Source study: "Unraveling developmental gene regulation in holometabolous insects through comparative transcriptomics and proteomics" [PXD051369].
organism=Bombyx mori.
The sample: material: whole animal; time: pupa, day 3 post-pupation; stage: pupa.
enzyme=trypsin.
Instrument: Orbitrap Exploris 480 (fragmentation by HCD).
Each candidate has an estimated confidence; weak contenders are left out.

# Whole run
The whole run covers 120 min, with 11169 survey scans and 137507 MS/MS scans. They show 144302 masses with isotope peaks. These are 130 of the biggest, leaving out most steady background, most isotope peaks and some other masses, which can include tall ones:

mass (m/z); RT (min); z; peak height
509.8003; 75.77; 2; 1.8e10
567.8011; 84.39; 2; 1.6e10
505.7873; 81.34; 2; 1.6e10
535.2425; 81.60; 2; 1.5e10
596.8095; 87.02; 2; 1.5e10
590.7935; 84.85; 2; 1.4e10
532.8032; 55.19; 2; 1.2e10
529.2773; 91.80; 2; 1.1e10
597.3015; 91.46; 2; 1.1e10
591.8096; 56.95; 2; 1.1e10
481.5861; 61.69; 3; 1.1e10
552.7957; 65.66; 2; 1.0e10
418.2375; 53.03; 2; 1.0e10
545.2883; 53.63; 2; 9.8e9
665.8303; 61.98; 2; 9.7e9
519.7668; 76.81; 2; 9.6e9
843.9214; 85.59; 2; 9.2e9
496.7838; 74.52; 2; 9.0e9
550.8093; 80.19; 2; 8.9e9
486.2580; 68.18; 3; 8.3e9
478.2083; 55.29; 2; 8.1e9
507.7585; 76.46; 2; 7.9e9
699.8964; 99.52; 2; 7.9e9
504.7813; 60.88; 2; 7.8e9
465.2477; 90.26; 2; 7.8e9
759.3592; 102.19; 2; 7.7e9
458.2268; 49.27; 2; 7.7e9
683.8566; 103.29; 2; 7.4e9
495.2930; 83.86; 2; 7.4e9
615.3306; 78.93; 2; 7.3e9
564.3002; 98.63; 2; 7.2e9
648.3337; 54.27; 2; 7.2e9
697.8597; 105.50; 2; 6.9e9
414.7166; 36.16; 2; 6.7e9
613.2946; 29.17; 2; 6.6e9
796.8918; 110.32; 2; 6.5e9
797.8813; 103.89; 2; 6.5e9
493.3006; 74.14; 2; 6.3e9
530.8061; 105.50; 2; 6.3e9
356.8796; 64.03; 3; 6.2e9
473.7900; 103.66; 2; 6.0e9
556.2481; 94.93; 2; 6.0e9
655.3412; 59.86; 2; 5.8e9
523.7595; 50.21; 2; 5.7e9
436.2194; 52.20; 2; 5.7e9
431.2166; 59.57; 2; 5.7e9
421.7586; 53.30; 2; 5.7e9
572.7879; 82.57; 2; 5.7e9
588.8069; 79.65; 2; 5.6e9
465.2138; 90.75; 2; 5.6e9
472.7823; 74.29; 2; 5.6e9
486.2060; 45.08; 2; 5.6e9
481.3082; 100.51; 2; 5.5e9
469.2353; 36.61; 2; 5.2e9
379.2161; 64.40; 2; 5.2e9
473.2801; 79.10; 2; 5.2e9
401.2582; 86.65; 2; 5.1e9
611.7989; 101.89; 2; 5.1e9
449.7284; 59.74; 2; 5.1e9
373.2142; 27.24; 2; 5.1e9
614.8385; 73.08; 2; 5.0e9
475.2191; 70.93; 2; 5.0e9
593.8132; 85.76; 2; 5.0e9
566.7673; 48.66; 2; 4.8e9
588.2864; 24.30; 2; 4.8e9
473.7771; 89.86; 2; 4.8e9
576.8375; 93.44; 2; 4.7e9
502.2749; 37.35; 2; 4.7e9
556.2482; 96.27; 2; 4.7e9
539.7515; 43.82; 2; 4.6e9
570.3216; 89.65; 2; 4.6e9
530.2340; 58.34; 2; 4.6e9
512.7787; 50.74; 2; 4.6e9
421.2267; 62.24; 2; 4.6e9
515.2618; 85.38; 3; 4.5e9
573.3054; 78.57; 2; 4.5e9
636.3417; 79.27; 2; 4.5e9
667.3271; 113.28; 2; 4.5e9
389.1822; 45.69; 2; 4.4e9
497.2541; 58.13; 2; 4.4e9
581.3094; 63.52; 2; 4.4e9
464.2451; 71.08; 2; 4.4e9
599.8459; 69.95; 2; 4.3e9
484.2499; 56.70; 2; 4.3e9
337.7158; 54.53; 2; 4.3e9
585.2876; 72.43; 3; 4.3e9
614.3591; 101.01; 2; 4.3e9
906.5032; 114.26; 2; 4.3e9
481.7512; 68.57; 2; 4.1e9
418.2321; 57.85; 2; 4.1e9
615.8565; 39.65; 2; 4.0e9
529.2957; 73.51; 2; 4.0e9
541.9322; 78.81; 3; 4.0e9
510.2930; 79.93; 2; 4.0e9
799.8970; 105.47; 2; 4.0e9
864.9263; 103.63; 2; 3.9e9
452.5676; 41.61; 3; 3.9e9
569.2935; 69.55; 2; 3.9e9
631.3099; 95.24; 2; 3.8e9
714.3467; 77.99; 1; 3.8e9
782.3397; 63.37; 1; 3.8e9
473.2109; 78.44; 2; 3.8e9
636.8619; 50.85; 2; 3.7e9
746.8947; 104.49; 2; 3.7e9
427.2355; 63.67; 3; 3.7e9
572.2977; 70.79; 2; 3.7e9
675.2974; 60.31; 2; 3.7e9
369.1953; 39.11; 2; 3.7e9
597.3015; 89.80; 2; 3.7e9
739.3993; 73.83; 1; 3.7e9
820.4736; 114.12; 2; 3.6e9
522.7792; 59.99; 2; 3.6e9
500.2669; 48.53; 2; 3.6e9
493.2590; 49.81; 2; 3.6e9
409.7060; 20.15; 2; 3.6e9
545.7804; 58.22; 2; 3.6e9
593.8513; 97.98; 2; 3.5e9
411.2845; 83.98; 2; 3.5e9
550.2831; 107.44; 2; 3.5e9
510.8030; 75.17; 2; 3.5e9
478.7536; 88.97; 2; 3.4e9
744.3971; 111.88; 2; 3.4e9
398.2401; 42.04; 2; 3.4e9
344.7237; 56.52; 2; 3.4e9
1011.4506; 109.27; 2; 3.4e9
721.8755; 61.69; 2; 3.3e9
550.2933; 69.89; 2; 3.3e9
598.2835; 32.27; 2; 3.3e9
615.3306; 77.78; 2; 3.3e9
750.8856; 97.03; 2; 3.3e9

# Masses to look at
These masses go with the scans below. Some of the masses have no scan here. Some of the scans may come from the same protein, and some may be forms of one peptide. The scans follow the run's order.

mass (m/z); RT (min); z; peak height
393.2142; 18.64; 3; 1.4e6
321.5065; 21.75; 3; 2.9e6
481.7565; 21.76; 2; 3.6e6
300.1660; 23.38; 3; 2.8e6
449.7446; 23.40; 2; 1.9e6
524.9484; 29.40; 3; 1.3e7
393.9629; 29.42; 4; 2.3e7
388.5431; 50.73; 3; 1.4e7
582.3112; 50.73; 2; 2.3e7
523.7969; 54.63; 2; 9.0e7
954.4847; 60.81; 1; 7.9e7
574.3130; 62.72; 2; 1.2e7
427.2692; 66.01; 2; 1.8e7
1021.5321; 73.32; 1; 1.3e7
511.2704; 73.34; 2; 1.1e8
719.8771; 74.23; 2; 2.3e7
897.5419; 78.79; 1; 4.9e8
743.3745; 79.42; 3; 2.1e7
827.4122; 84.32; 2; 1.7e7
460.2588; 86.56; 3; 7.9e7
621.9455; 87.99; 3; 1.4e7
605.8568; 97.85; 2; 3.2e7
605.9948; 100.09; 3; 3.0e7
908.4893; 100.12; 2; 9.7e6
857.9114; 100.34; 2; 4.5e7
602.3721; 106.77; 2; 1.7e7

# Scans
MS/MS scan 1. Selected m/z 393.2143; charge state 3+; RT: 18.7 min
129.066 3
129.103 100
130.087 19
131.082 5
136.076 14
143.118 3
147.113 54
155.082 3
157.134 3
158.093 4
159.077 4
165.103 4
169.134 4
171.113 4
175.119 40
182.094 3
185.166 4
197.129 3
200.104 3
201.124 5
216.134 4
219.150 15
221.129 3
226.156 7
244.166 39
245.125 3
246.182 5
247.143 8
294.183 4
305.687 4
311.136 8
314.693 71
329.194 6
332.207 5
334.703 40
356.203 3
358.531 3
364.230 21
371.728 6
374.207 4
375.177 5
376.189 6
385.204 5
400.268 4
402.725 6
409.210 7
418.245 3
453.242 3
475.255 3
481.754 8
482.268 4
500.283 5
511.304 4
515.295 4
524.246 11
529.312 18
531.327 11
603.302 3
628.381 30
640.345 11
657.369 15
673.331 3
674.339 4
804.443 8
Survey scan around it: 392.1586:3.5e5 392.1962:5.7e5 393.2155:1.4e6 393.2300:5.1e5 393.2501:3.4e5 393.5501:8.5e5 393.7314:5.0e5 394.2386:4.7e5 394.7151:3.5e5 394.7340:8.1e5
Assignment: SKGTFQERPK - probable
Fragment annotation: y1-H2O 129.10 | y1 147.11 | y2 244.17 | y1-NH3 130.09 | y4 529.31 | y5 657.37 | y5-NH3 640.35 | y6 804.44 | y8++ 481.75 | y2-H2O 226.16 | y6++ 402.73 | y5++ 329.19 | y3 400.27 | b2 216.13 | y4-H2O 511.30 | b4 374.21 | y7++ 453.24

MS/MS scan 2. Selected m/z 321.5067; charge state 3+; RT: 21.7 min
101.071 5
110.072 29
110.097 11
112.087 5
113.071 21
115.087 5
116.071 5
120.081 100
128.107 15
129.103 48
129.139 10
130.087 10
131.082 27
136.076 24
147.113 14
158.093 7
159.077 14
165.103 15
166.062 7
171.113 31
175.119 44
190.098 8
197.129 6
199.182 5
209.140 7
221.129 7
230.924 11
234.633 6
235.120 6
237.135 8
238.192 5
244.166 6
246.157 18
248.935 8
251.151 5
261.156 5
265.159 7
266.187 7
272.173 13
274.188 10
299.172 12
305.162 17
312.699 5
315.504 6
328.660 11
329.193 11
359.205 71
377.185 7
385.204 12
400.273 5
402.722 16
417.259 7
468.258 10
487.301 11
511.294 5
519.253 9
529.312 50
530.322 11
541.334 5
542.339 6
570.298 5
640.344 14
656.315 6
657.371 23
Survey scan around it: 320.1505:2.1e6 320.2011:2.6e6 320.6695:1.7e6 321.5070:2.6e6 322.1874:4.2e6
Relative to scan 1, the neutral mass is about 215.12 Da lighter. Shared peaks include scan 1's y1, y2, y3, y4, y5, y5++ and y6++.
Assignment: GTFQERPK - secure
Fragment annotation: imm. F 120.08 | y4 529.31 | y1-H2O 129.10 | a2 131.08 | y5 657.37 | y6++ 402.72 | b2 159.08 | y5-NH3 640.34 | y1 147.11 | y5++ 329.19 | y1-NH3 130.09 | y4++ 265.16 | int TFQ 377.19 | y2 244.17 | parent-H2O+++ 315.50 | imm. R-NH3 112.09 | y3 400.27 | imm. Q 101.07

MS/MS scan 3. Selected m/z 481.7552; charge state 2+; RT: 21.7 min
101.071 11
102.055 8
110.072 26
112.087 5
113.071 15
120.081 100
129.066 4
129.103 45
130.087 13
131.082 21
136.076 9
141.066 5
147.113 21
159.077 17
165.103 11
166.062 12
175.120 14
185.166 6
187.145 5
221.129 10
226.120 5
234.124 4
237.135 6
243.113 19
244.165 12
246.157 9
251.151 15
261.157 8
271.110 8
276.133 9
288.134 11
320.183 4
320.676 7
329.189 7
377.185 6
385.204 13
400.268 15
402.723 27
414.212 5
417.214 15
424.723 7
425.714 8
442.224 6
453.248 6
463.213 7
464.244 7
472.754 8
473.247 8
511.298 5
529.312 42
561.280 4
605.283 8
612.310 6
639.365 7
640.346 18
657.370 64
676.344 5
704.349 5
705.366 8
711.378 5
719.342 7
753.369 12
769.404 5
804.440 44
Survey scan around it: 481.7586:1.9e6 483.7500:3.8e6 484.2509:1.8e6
Same neutral mass as scan 2, in a different charge state and at about the same time. Recurring here: scan 2's b2, y1, y2, y3, y4, y5, y5++ and y6++.
Assignment: GTFQERPK - secure
Fragment annotation: imm. F 120.08 | y5 657.37 | y1-H2O 129.10 | y6 804.44 | y4 529.31 | y6++ 402.72 | a2 131.08 | y1 147.11 | y5-NH3 640.35 | b2 159.08 | y3 400.27 | y1-NH3 130.09 | y2 244.17 | b3-H2O 288.13 | imm. Q 101.07 | int FQ 276.13 | imm. E 102.06 | parent-H2O++ 472.75 | parent-NH3++ 473.25 | b6 719.34 | y5-NH3++ 320.68 | y5++ 329.19 | y5-H2O 639.37 | int TFQ 377.19 | y7++ 453.25 | int QER 414.21 | b2-H2O 141.07 | y4-H2O 511.30 | imm. R-NH3 112.09 | y5-H2O++ 320.18 | int FQER 561.28

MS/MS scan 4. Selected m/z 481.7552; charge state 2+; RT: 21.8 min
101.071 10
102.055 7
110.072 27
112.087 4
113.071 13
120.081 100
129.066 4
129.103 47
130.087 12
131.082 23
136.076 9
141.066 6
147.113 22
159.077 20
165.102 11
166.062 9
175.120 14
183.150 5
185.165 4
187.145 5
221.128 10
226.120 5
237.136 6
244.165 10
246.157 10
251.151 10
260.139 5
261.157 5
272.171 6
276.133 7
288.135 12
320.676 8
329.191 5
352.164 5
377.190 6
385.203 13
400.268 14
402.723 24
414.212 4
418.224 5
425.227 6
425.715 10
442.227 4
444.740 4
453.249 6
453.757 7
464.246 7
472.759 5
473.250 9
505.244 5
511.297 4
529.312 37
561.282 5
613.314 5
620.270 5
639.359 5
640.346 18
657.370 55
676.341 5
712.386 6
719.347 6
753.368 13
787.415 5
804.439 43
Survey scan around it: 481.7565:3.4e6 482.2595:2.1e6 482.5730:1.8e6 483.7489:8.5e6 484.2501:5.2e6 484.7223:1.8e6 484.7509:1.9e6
Same precursor as scan 3 and at about the same time. The peaks in common include that scan's y2, y3, y4, y5, y5++, y6, y6++ and y7++.
Assignment: GTFQERPK - secure
Fragment annotation: imm. F 120.08 | y5 657.37 | y1-H2O 129.10 | y6 804.44 | y4 529.31 | y6++ 402.72 | a2 131.08 | y1 147.11 | b2 159.08 | y5-NH3 640.35 | y3 400.27 | y1-NH3 130.09 | b3-H2O 288.14 | imm. Q 101.07 | y2 244.17 | parent-NH3++ 473.25 | y5-NH3++ 320.68 | imm. E 102.06 | int FQ 276.13 | b6 719.35 | b2-H2O 141.07 | y7++ 453.25 | y5++ 329.19 | y6-NH3 787.42 | int FQER 561.28 | y5-H2O 639.36 | imm. R-NH3 112.09 | y4-H2O 511.30 | int QER 414.21

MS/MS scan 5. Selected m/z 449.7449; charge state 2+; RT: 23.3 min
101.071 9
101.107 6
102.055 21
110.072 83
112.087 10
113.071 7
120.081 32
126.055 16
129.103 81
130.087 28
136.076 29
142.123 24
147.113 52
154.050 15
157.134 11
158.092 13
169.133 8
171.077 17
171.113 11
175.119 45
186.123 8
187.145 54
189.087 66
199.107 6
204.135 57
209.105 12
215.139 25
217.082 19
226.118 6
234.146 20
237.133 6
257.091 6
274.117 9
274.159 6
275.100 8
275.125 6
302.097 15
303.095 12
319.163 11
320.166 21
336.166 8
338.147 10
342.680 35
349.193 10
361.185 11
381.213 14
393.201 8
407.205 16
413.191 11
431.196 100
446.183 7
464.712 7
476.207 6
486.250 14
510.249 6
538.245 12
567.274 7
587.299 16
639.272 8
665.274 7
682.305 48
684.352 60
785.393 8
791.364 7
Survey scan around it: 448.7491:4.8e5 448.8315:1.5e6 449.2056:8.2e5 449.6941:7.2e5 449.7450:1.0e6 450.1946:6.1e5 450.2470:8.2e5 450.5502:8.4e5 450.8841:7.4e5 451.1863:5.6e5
Assignment: ITPTHAMK - secure
Fragment annotation: imm. H 110.07 | y1-H2O 129.10 | y6 684.35 | a2 187.15 | y1 147.11 | y6++ 342.68 | y1-NH3 130.09 | b2 215.14 | y5 587.30 | int PTHA 407.21 | y4 486.25 | int PTHAM 538.25 | y3 349.19 | y7 785.39 | y7++ 393.20 | int PTH 336.17 | imm. K 101.11

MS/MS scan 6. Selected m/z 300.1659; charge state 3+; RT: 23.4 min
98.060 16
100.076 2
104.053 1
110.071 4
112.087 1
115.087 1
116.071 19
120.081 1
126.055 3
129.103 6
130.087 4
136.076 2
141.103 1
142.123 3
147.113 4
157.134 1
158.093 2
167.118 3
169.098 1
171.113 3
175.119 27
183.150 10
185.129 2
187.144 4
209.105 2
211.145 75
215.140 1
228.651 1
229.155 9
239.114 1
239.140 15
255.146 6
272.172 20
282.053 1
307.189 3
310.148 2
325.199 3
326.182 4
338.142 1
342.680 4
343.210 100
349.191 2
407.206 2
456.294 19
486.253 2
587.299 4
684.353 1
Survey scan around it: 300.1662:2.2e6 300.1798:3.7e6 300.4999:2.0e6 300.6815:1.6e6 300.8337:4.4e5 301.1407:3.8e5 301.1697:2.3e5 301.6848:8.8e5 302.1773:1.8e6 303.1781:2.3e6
The same neutral mass as scan 5, at another charge and at about the same time. The peaks in common include scan 5's b2, y1, y3, y4, y5, y6 and y6++.
Assignment: ITPTHAMK - probable
Fragment annotation: y1-H2O 129.10 | y1 147.11 | y6++ 342.68 | y5 587.30 | imm. H 110.07 | a2 187.14 | y1-NH3 130.09 | y4 486.25 | y3 349.19 | imm. M 104.05 | b2 215.14 | y6 684.35

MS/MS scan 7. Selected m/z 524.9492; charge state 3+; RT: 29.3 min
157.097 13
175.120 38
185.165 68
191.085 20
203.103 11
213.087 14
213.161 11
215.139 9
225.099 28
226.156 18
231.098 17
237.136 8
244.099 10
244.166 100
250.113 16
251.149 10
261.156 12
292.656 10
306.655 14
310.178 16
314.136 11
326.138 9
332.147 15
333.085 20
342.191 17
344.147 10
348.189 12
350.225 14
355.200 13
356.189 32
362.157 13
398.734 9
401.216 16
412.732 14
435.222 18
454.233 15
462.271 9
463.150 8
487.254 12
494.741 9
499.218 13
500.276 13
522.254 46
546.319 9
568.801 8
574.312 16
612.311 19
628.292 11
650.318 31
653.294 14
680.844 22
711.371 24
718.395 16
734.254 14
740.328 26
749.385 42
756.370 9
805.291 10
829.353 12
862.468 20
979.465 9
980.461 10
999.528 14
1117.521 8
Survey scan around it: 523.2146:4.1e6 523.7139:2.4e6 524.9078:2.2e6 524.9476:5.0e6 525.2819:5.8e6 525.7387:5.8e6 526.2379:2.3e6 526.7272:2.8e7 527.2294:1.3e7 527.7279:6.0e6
Assignment: LVHSHHLVYNEPK - secure
Fragment annotation: y2 244.17 | a2 185.17 | y6 749.39 | b6++ 356.19 | y5 650.32 | int HS 225.10 | b6 711.37 | y11++ 680.84 | y7 862.47 | y10++ 612.31 | y2-H2O 226.16 | b5 574.31 | y11+++ 454.23 | b3 350.23 | y8 999.53 | b7++ 412.73 | y3-H2O 355.20 | int HSHH 499.22 | int HSH 362.16 | y4 487.25 | b2 213.16 | int HL 251.15 | int HSH-H2O 344.15 | b8++ 462.27 | a5 546.32 | y9++ 568.80 | int VH 237.14

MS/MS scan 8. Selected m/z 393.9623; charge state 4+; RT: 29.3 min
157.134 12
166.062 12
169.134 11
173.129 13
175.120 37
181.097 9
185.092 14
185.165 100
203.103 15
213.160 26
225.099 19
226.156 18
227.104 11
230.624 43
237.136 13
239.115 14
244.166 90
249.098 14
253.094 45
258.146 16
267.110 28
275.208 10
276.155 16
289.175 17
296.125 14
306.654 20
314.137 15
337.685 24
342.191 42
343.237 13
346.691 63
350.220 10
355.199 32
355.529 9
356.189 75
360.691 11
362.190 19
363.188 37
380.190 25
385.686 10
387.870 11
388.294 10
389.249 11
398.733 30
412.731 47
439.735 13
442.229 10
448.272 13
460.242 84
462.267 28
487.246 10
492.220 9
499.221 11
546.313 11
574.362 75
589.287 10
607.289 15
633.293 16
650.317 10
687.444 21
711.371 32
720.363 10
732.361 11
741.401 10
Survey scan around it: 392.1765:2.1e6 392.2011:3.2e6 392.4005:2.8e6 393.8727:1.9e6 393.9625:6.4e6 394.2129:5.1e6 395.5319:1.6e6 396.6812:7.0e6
Same neutral mass as scan 7, in a different charge state and at about the same time. Shared peaks include that scan's b2, b3, b6, b6++, b7++, b8++, y2 and y5.
Assignment: LVHSHHLVYNEPK - secure
Fragment annotation: a2 185.17 | y2 244.17 | b6++ 356.19 | b7++ 412.73 | y3-H2O 355.20 | b6 711.37 | b8++ 462.27 | b2 213.16 | y2-H2O 226.16 | y5-NH3 633.29 | int HSHH 499.22 | y6-NH3 732.36 | b3 350.22 | y5 650.32

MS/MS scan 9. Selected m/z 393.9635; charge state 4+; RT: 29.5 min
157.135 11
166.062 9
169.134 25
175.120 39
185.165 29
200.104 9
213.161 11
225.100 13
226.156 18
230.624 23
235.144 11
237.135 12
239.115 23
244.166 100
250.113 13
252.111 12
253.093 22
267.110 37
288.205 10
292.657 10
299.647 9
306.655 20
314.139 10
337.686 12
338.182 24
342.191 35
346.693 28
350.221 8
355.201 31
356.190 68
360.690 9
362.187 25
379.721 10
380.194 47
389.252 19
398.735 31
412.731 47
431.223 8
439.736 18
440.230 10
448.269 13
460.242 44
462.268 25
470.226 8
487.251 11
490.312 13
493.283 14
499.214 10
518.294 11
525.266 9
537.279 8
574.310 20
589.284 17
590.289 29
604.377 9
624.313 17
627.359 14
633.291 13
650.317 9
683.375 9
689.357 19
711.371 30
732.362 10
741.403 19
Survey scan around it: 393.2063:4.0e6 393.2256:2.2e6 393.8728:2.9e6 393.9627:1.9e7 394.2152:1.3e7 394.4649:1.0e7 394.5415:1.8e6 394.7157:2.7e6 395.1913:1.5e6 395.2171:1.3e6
The same neutral mass as scan 7, at another charge and at about the same time. The peaks in common include scan 7's b5, b6, b6++, b7++, b8++, y2, y4 and y5.
Assignment: LVHSHHLVYNEPK - secure
Fragment annotation: y2 244.17 | b6++ 356.19 | b7++ 412.73 | y3-H2O 355.20 | b6 711.37 | a2 185.17 | b8++ 462.27 | b5 574.31 | y2-H2O 226.16 | y5-NH3 633.29 | y4 487.25 | b2 213.16 | y6-NH3 732.36 | a6 683.38 | y5 650.32 | y4-NH3 470.23 | b3 350.22

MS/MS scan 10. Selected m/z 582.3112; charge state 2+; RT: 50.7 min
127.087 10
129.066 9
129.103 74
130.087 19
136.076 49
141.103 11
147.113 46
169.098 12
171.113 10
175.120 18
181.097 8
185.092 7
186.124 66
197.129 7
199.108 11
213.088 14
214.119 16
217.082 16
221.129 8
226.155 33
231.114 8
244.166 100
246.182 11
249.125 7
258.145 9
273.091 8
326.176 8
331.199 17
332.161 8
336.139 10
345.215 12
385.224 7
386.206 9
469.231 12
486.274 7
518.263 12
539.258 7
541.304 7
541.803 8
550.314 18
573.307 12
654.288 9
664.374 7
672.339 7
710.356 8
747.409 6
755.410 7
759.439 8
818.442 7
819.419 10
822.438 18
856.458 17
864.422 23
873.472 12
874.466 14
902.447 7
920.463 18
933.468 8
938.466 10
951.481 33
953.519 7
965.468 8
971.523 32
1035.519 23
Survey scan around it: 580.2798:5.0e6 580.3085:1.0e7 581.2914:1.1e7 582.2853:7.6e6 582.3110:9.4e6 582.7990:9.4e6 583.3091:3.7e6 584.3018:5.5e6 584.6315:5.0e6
Assignment: KPDIM[Oxidation]AFTPK - secure
Fragment annotation: y2 244.17 | y1-H2O 129.10 | y1 147.11 | b2 226.16 | y9-CH4SO 971.52 | y9 1035.52 | y1-NH3 130.09 | b8 920.46 | parent-CH4SO++ 550.31 | b8-CH4SO 856.46 | y8-CH4SO 874.47 | parent-H2O++ 573.31 | y9++ 518.26 | y3 345.22 | y8 938.47 | y7-CH4SO 759.44 | y6 710.36 | b8-H2O 902.45 | b7-CH4SO 755.41 | b6 672.34

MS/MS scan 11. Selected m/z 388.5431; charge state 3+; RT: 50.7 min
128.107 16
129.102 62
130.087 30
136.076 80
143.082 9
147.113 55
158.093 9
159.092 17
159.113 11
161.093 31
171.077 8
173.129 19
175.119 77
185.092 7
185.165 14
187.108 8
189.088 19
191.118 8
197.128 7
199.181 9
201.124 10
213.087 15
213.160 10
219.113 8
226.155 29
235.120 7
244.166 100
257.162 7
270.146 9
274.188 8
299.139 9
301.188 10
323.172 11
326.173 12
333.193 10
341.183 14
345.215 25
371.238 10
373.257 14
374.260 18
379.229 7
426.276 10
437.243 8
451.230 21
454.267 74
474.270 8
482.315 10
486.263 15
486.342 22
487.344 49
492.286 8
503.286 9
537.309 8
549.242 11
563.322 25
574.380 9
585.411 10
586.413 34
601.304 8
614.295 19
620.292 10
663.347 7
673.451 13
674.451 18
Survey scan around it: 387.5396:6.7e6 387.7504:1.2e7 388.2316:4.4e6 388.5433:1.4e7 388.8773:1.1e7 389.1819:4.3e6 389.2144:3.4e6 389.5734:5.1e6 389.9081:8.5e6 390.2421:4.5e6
Same neutral mass as scan 10, at another charge and at about the same time. Recurring here: that scan's b2, y1, y2 and y3.
Assignment: KPDIM[Oxidation]AFTPK - secure
Fragment annotation: y2 244.17 | b4 454.27 | y1-H2O 129.10 | y1 147.11 | y1-NH3 130.09 | b2 226.16 | y5 563.32 | y3 345.22 | b3 341.18 | int PDI 326.17 | b3-H2O 323.17 | a4 426.28 | b5-CH4SO 537.31 | y4-H2O 474.27 | b5 601.30 | b4-NH3 437.24 | y4 492.29

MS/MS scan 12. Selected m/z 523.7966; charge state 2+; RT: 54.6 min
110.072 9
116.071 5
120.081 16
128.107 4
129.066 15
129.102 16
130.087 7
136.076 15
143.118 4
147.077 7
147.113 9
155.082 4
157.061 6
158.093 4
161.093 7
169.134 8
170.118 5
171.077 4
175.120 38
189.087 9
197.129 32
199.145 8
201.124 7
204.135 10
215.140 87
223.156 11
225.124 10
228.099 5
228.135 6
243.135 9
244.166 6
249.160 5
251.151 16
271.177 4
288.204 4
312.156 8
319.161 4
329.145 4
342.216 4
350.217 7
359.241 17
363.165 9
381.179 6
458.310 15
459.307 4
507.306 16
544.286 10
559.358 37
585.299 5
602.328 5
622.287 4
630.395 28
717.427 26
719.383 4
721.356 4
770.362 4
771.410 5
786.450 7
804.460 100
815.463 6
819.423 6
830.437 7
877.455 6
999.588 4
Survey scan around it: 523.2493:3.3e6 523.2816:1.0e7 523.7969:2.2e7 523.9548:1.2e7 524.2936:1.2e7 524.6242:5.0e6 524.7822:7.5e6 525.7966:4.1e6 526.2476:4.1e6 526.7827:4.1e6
Assignment: EISSATVALR - secure
Fragment annotation: y8 804.46 | a2 215.14 | y1 175.12 | y5 559.36 | y6 630.40 | y7 717.43 | y3 359.24 | y4 458.31 | b2-H2O 225.12 | b2 243.14 | b3-H2O 312.16 | int IS 201.12 | y8-H2O 786.45 | y2 288.20 | y1-NH3 158.09 | y2-NH3 271.18 | y3-NH3 342.22

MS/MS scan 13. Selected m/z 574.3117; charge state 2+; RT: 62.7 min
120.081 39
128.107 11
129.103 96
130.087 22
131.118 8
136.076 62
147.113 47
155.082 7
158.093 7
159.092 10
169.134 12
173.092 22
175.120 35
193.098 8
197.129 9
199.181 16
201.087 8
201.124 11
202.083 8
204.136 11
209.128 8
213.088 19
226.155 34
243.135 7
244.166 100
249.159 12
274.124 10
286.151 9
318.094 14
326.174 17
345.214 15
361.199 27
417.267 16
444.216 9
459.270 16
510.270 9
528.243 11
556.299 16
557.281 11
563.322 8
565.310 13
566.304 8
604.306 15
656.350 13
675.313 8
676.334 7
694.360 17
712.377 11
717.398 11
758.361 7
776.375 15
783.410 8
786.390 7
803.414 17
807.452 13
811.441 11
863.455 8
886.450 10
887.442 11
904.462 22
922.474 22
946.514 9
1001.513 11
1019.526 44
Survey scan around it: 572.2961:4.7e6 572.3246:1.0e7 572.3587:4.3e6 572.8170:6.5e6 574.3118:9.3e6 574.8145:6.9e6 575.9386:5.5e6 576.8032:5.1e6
Compared with scan 11, the neutral mass is about 16.00 Da lighter. Shared peaks include that scan's b2, y1, y2, y3 and y5.
Assignment: KPDIMAFTPK - secure
Fragment annotation: y2 244.17 | y1-H2O 129.10 | y1 147.11 | y9 1019.53 | imm. F 120.08 | b2 226.16 | b8 904.46 | y1-NH3 130.09 | y8 922.47 | int PD 213.09 | b7 803.41 | y6 694.36 | int PDI 326.17 | y3 345.21 | parent-H2O++ 565.31 | b6 656.35 | y7 807.45 | b8-NH3 887.44 | b9 1001.51 | b8-H2O 886.45 | y9++ 510.27 | y5 563.32 | b2-NH3 209.13 | b7-NH3 786.39

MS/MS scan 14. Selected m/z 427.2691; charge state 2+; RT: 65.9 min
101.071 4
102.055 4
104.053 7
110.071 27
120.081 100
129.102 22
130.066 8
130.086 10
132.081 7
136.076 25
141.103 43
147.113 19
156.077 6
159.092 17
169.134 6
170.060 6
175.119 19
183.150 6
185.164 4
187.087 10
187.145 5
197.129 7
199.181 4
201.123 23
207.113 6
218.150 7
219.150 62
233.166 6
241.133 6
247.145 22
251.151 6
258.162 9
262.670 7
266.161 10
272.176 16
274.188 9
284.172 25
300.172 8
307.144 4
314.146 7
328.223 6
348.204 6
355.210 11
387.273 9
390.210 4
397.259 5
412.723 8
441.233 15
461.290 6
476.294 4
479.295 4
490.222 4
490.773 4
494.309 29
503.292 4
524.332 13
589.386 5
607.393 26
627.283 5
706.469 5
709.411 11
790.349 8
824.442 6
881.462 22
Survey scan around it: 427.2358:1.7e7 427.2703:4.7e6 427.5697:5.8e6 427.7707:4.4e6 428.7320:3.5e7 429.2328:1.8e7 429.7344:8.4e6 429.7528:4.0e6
Assignment: FVLPLHK - secure
Fragment annotation: imm. F 120.08 | a2 219.15 | y4 494.31 | imm. H 110.07 | y5 607.39 | y2 284.17 | y1-H2O 129.10 | b2 247.15 | y1 147.11 | y2-H2O 266.16 | y1-NH3 130.09 | int PLH 348.20 | int LPLH 461.29 | int LH 251.15 | y6 706.47 | y3 397.26
Looks chimeric with: LWVGNGEHIVR (3+), giving y1 175.12 | y2 274.19 | b2 300.17 | y3 387.27 | y4 524.33 | y7 824.44 | y8 881.46

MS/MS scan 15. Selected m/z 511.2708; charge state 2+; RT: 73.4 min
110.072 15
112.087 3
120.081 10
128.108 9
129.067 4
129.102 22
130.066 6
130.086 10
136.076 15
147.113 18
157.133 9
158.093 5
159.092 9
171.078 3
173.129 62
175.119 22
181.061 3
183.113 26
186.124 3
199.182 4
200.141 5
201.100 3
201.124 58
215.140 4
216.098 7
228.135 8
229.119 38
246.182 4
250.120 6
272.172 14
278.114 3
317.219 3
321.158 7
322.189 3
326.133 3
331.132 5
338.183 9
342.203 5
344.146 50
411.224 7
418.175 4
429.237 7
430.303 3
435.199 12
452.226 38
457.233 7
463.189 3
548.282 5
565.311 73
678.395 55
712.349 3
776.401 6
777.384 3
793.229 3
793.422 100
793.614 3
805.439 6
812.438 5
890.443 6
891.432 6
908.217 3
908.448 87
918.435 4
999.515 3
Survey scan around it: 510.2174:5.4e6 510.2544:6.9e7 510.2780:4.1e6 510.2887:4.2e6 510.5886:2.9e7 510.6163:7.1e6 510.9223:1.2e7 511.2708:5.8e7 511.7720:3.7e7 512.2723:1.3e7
Assignment: LDDLLNYR - secure
Fragment annotation: y6 793.42 | y7 908.45 | y4 565.31 | a2 201.12 | y5 678.40 | b3 344.15 | y3 452.23 | b2 229.12 | y1 175.12 | imm. Y 136.08 | y3-NH3 435.20 | y2 338.18 | int LN 228.14 | a4 429.24 | y2-NH3 321.16 | b4 457.23 | y7-H2O 890.44 | y6-NH3 776.40 | int NY-CO 250.12 | int LN-CO 200.14 | y1-NH3 158.09 | y4-NH3 548.28 | int DLL 342.20 | int NY 278.11 | imm. R-NH3 112.09 | b3-H2O 326.13

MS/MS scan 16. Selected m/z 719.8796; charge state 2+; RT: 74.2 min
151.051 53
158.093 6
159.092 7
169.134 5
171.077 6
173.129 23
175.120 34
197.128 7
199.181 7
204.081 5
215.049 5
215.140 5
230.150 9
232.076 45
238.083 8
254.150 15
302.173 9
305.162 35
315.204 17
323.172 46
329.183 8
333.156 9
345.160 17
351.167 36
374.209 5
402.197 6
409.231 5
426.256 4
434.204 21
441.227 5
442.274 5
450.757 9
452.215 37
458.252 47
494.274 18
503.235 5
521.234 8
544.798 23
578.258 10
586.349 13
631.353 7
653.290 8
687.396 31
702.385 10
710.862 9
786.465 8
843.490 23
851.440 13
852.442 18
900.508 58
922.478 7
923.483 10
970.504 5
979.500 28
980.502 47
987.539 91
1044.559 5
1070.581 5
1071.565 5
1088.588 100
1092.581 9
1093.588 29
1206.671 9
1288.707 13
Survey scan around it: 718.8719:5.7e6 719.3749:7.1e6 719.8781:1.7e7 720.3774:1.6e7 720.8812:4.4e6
Assignment: AC[Carbamidomethyl]IIGAGYSGLGAAR selected as M+2 - probable
Fragment annotation: y11 13C 980.50 | b2 232.08 | y1 175.12 | y12 13C 1093.59 | y11 979.50 | y9 13C 852.44 | b3 345.16 | y9 851.44 | y10 13C 923.48 | y12 1092.58 | y10 922.48 | y7 631.35 | y1-NH3 158.09 | a2 204.08

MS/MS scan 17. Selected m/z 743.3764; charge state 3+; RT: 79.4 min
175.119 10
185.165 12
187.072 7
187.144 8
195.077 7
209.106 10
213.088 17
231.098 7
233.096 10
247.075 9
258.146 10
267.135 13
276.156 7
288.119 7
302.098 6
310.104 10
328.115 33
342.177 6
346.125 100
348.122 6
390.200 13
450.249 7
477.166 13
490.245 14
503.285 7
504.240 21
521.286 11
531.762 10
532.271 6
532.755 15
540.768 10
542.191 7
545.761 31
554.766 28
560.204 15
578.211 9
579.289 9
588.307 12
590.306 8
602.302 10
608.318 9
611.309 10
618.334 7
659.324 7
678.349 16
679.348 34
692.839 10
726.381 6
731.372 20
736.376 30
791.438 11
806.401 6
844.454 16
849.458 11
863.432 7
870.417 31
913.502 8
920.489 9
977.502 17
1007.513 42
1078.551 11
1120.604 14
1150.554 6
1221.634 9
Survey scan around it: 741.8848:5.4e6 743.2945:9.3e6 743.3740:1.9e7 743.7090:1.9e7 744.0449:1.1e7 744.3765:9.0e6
Assignment: no reliable match

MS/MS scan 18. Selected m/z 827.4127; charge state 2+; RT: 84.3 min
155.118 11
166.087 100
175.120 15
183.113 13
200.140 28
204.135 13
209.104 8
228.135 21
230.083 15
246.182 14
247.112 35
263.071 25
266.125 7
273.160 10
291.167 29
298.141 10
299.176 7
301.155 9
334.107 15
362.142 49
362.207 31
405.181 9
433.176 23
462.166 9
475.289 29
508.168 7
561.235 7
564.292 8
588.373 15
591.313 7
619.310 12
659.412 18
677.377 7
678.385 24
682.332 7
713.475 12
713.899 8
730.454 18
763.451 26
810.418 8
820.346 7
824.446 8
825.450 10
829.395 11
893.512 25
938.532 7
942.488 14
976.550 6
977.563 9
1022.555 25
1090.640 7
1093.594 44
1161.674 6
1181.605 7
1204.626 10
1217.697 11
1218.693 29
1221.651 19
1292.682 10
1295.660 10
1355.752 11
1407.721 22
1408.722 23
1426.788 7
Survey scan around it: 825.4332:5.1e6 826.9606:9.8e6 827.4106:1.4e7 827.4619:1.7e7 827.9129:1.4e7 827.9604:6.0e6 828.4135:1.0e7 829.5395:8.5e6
Assignment: VM[Oxidation]DAQAEYAALLASGK - secure
Fragment annotation: b3 362.14 | y11 1093.59 | b2 247.11 | y4 362.21 | y5 475.29 | y3 291.17 | y9 893.51 | int M[Oxidation]D 263.07 | y10 1022.56 | b4 433.18 | y14 13C 1408.72 | y14 1407.72 | y12 1221.65 | y8 730.45 | y7 659.41 | int M[Oxidation]DA 334.11 | y6 588.37 | b2-CH4SO 183.11 | y2 204.14 | y12-NH3 1204.63 | y3-H2O 273.16 | b3-CH4SO 298.14 | y13 1292.68 | a4 405.18 | int M[Oxidation]DAQ 462.17 | b5 561.24
Looks chimeric with: NIAHGALFLQDNLVK (2+), giving b2 228.14 | y2 246.18 | b6 564.29 | b7 677.38 | b8 824.45 | y8 976.55 | y11 1217.70

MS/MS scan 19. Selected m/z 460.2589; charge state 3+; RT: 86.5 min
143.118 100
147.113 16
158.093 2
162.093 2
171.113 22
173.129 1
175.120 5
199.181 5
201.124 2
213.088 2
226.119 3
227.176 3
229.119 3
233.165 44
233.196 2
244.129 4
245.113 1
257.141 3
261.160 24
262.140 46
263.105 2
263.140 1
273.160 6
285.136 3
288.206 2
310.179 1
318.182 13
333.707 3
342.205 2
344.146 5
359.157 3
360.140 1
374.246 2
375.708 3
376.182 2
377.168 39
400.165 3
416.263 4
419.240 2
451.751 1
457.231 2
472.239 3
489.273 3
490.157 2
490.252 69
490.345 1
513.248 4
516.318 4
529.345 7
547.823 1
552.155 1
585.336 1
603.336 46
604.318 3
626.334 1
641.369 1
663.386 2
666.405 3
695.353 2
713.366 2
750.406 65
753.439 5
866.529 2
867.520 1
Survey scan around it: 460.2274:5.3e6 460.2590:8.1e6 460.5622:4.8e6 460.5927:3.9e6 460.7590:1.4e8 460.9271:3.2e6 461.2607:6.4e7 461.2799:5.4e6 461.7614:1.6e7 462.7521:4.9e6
Assignment: HFDLLSHIQLR - probable
Fragment annotation: y4 529.35 | y1 175.12 | y6 753.44 | b4 513.25 | y3 416.26 | b2 285.14 | y5++ 333.71 | a2 257.14 | b3 400.17 | y5 666.41 | b6 713.37 | y7 866.53 | y2 288.21 | b6-H2O 695.35 | y1-NH3 158.09 | b5 626.33 | y9++ 547.82
Looks chimeric with: GLFIIDDK (2+), giving y1 147.11 | b2 171.11 | y2 262.14 | b3 318.18 | y3 377.17 | y4 490.25 | y5 603.34 | y6 750.41

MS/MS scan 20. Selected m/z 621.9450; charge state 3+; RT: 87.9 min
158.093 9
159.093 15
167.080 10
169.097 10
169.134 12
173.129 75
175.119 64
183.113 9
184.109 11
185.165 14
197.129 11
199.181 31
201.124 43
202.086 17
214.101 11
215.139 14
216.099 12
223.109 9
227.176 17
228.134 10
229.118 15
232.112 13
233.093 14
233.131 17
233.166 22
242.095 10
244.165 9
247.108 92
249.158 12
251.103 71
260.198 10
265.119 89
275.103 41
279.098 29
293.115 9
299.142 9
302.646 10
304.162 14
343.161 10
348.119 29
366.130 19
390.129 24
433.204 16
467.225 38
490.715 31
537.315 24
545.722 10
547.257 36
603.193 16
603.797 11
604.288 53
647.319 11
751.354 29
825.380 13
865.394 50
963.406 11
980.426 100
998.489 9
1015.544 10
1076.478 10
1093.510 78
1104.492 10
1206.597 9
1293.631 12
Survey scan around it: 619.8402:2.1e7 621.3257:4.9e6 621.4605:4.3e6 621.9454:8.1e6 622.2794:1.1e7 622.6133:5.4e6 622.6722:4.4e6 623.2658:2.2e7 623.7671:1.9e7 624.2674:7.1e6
Assignment: EYDYSIIDNFHYER - secure
Fragment annotation: y7 980.43 | a2 265.12 | y8 1093.51 | int SI-CO 173.13 | int YS 251.10 | y1 175.12 | y4 604.29 | y6 865.39 | int SI 201.12 | b2-H2O 275.10 | y3 467.23 | y8++ 547.26 | int II-CO 199.18 | y7++ 490.72 | int YD 279.10 | int DYS-H2O 348.12 | y5 751.35 | b3-H2O 390.13 | int DYS 366.13 | int II 227.18 | y6++ 433.20 | int ID 229.12 | y2 304.16 | int YS-H2O 233.09 | y10 1293.63 | y7-NH3 963.41 | y9++ 603.80 | y10++ 647.32 | y4++ 302.65 | int IDN 343.16 | y8-NH3 1076.48 | y1-NH3 158.09 | int SI-H2O 183.11 | int YS-CO 223.11 | y9 1206.60 | b2 293.12

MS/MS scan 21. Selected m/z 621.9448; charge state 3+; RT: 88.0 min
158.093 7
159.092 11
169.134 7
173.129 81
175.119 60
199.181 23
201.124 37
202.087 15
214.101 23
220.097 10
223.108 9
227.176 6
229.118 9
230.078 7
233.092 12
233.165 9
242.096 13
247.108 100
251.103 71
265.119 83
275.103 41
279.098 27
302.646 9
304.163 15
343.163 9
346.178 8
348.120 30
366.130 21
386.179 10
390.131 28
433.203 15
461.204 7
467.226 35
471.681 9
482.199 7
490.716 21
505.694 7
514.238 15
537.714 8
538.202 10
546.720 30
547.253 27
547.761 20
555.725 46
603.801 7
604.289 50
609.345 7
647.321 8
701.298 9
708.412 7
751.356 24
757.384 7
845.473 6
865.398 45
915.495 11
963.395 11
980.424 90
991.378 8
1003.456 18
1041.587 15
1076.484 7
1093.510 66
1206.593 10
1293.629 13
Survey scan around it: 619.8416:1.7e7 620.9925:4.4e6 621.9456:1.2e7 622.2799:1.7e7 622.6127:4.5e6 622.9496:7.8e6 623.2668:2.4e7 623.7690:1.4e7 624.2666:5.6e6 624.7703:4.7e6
The same precursor as scan 20 and at about the same time. Shared peaks include that scan's y7, y7++, y8, y8++, y9, y9++, y10 and y10++.
Assignment: EYDYSIIDNFHYER - secure
Fragment annotation: y7 980.42 | a2 265.12 | int SI-CO 173.13 | int YS 251.10 | y8 1093.51 | y1 175.12 | y4 604.29 | y6 865.40 | b2-H2O 275.10 | int SI 201.12 | y3 467.23 | int DYS-H2O 348.12 | b3-H2O 390.13 | y8++ 547.25 | int YD 279.10 | y5 751.36 | int II-CO 199.18 | y7++ 490.72 | int DYS 366.13 | y2 304.16 | y6++ 433.20 | y10 1293.63 | int YS-H2O 233.09 | y7-NH3 963.40 | y9 1206.59 | int YS-CO 223.11 | y4++ 302.65 | int ID 229.12 | int IDN 343.16 | y10++ 647.32 | y8-NH3 1076.48 | int DN 230.08 | y9++ 603.80 | y7-NH3++ 482.20 | y1-NH3 158.09 | int II 227.18

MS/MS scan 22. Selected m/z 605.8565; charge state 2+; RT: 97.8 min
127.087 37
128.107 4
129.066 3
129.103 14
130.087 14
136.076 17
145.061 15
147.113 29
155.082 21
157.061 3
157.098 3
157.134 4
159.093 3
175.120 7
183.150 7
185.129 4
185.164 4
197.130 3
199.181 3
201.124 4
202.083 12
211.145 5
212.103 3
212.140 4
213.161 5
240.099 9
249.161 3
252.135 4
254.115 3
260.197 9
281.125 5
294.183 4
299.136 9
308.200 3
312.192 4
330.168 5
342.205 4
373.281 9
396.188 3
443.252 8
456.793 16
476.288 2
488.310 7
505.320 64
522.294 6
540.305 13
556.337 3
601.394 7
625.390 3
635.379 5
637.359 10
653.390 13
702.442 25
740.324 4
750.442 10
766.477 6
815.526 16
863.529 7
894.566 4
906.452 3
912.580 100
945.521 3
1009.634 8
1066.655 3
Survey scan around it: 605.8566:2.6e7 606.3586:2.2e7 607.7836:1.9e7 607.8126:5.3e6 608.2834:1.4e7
Assignment: SGGPPLTLDLIK - secure
Fragment annotation: y8 912.58 | y9++ 505.32 | int GP-CO 127.09 | y1 147.11 | y6 702.44 | int GP 155.08 | y7 815.53 | y8++ 456.79 | b2 145.06 | y1-NH3 130.09 | y1-H2O 129.10 | int PLTLDL 653.39 | int PLTLD 540.31 | b3 202.08 | int PPLTLD 637.36 | y2 260.20 | b4 299.14 | y3 373.28 | y9 1009.63 | int LTLD 443.25 | y4 488.31 | int PL-CO 183.15 | y5 601.39 | int TLD 330.17 | int PL 211.15 | b4-H2O 281.13 | y8-H2O 894.57 | int GPP 252.14 | int LDL 342.21 | int PLT 312.19 | int PLT-H2O 294.18 | b5 396.19 | y10 1066.66 | int GGP 212.10 | int PPL 308.20

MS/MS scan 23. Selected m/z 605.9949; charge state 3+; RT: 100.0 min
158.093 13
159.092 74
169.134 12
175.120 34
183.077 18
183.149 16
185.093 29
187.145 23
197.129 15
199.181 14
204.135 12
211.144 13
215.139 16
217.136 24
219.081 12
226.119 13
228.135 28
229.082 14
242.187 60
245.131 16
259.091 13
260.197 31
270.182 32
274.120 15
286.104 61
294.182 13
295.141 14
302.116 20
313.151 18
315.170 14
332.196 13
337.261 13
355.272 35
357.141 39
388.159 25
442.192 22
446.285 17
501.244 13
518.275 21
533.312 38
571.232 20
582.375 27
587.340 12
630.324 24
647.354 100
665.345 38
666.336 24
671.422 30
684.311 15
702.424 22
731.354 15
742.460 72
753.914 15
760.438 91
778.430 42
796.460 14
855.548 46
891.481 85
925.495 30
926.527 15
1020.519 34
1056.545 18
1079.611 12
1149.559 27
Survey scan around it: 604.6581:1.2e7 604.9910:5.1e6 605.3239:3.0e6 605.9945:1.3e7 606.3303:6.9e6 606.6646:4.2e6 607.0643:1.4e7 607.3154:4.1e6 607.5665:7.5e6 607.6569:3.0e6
Assignment: LKLPSQEEMLNSWLK - secure
Fragment annotation: y5 647.35 | y6 760.44 | y7 891.48 | imm. W 159.09 | b2 242.19 | y4 533.31 | b3 355.27 | y8 1020.52 | b5++ 270.18 | y2 260.20 | b8 925.50 | int PS 185.09 | int LN 228.14 | y9 1149.56 | int NSW 388.16 | int ML-CO 217.14 | y5-NH3 630.32 | int PSQE 442.19 | int PSQ 313.15 | b9 1056.55 | int ML 245.13 | int LP-CO 183.15 | int SW 274.12 | y12++ 731.35 | int PSQ-H2O 295.14 | y5-H2O++ 315.17 | b7 796.46 | b3-H2O 337.26 | int EE 259.09 | int LNSW 501.24 | int LP 211.14 | b3-H2O++ 169.13
Looks chimeric with: MSTLLFWQGK (2+), giving y2 204.14 | b2 219.08 | y3 332.20 | y4 518.28 | y5 665.35 | y6 778.43

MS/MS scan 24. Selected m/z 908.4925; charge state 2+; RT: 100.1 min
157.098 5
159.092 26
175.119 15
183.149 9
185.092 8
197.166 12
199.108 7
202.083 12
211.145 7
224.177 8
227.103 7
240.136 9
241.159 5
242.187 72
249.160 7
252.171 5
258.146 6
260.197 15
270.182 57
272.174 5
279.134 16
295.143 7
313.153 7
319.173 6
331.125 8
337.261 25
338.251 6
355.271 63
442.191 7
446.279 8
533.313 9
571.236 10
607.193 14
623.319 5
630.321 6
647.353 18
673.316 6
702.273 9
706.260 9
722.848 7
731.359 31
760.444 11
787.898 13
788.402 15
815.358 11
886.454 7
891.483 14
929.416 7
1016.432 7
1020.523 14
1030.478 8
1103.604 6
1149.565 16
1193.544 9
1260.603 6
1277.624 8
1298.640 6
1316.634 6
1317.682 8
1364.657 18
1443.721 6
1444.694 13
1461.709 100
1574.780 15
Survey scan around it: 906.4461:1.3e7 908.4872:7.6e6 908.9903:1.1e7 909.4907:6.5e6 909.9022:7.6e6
Same neutral mass as scan 23, in a different charge state and at about the same time. Shared peaks include scan 23's y2, y4, y5, y6, y7, y8, y9 and y12++.
Assignment: LKLPSQEEMLNSWLK - secure
Fragment annotation: y12 1461.71 | b2 242.19 | b3 355.27 | y12++ 731.36 | imm. W 159.09 | b3-H2O 337.26 | y11 1364.66 | y5 647.35 | y9 1149.57 | y2 260.20 | y13 1574.78 | y13++ 13C 788.40 | y8 1020.52 | y7 891.48 | y13++ 787.90 | y12-NH3 1444.69 | int NS 202.08 | y6 760.44 | int PSQEE 571.24 | int LP-CO 183.15 | y4 533.31 | y10 1277.62 | int PS 185.09 | y3 446.28 | b2-H2O 224.18 | int LP 211.15 | int PSQ-H2O 295.14 | int PSQ 313.15 | y12-NH3++ 722.85 | y5-NH3 630.32 | y10-NH3 1260.60 | int PS-CO 157.10

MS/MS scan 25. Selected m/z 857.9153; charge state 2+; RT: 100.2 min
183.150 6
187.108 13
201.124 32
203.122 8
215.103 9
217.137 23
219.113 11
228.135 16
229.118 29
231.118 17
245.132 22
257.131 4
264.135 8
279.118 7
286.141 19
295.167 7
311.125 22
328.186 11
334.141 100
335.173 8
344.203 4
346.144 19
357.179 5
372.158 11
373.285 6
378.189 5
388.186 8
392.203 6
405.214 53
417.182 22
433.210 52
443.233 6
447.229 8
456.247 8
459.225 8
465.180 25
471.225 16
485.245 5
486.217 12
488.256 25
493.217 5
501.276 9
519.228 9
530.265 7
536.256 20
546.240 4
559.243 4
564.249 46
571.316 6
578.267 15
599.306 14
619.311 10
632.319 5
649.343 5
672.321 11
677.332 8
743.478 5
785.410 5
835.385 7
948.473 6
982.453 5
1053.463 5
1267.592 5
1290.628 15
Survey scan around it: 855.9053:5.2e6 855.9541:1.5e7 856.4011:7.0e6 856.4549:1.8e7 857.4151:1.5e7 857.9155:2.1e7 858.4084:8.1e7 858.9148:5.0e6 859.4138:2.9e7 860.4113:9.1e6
Assignment: DIVQYIADKEDIYE selected as M+1 - probable
Fragment annotation: a2 201.12 | b2 229.12 | y2 311.13 | b11 1290.63 | b3 328.19 | b5 619.31 | b4 456.25

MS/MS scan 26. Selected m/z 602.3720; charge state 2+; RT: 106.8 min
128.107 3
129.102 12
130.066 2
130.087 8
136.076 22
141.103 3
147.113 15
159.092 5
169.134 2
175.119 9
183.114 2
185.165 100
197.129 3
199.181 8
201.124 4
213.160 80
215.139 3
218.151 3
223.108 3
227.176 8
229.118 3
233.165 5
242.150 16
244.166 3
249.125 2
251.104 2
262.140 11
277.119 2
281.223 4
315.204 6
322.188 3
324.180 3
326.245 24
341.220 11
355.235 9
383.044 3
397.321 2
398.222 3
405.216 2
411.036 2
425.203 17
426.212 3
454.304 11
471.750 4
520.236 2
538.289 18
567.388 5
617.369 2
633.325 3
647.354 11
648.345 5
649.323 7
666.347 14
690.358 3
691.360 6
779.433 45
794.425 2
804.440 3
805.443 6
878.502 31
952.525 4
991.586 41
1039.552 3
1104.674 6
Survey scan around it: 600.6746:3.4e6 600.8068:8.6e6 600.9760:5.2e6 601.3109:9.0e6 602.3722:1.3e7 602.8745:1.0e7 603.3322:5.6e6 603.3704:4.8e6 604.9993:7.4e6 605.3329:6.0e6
Assignment: VLLVLQLYDK - secure
Fragment annotation: a2 185.17 | b2 213.16 | y6 779.43 | y8 991.59 | y7 878.50 | b3 326.25 | imm. Y 136.08 | y4 538.29 | y3 425.20 | int LQ 242.15 | y1 147.11 | y5 666.35 | y1-H2O 129.10 | int LVLQ 454.30 | y2 262.14 | int VLQ 341.22 | int LQL 355.24 | int LL 227.18 | int LL-CO 199.18 | y1-NH3 130.09 | y5-NH3 649.32 | y9 1104.67 | int QLY 405.22

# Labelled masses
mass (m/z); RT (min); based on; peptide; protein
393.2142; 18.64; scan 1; SKGTFQERPK; RRM domain-containing protein (A0A8R2GAW2)
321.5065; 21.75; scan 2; GTFQERPK; RRM domain-containing protein (A0A8R2GAW2)
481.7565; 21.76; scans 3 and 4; GTFQERPK; RRM domain-containing protein (A0A8R2GAW2)
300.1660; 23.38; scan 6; ITPTHAMK; RRM domain-containing protein (A0A8R2GAW2)
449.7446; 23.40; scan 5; ITPTHAMK; RRM domain-containing protein (A0A8R2GAW2)
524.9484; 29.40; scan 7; LVHSHHLVYNEPK; FMO1
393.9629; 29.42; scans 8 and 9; LVHSHHLVYNEPK; FMO1
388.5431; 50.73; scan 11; KPDIM[Oxidation]AFTPK; FMO1
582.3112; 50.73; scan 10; KPDIM[Oxidation]AFTPK; FMO1
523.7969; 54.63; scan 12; EISSATVALR; RRM domain-containing protein (A0A8R2GAW2)
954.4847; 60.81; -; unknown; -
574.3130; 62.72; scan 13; KPDIMAFTPK; FMO1
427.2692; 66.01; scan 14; FVLPLHK; FMO1
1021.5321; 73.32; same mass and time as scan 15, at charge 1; LDDLLNYR; FMO1
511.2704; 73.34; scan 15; LDDLLNYR; FMO1
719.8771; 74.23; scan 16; AC[Carbamidomethyl]IIGAGYSGLGAAR selected as M+2; FMO1
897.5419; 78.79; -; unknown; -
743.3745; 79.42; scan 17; unknown; -
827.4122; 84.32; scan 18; VM[Oxidation]DAQAEYAALLASGK; FMO1
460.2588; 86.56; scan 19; HFDLLSHIQLR; FMO1
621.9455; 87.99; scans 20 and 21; EYDYSIIDNFHYER; FMO1
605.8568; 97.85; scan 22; SGGPPLTLDLIK; Acyl carrier protein (Q1HPL9)
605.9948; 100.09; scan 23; LKLPSQEEMLNSWLK; FMO1
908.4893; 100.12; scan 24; LKLPSQEEMLNSWLK; FMO1
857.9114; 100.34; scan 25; DIVQYIADKEDIYE selected as M+1; Acyl carrier protein (Q1HPL9)
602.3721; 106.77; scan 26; VLLVLQLYDK; Acyl carrier protein (Q1HPL9)

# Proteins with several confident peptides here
- Scans 1, 2, 3, 4, 5, 6 and 12: 4 peptides of RRM domain-containing protein (692785, A0A8R2GAW2). These scans cover residues 60-69, 96-105 and 210-217 of its 223 residues.
- Scans 7, 8, 9, 10, 11, 13, 14, 15, 16, 18, 19, 20, 21, 23 and 24: 9 peptides of Flavin-containing monooxygenase (FMO1, D7PGZ3). These scans cover residues 36-50, 134-144, 242-254, 262-271, 311-317, 340-370 and 424-445 of its 459 residues.
- Scans 22, 25 and 26: 3 peptides of Acyl carrier protein (733017, Q1HPL9). These scans cover residues 66-77, 80-89 and 140-153 of its 153 residues.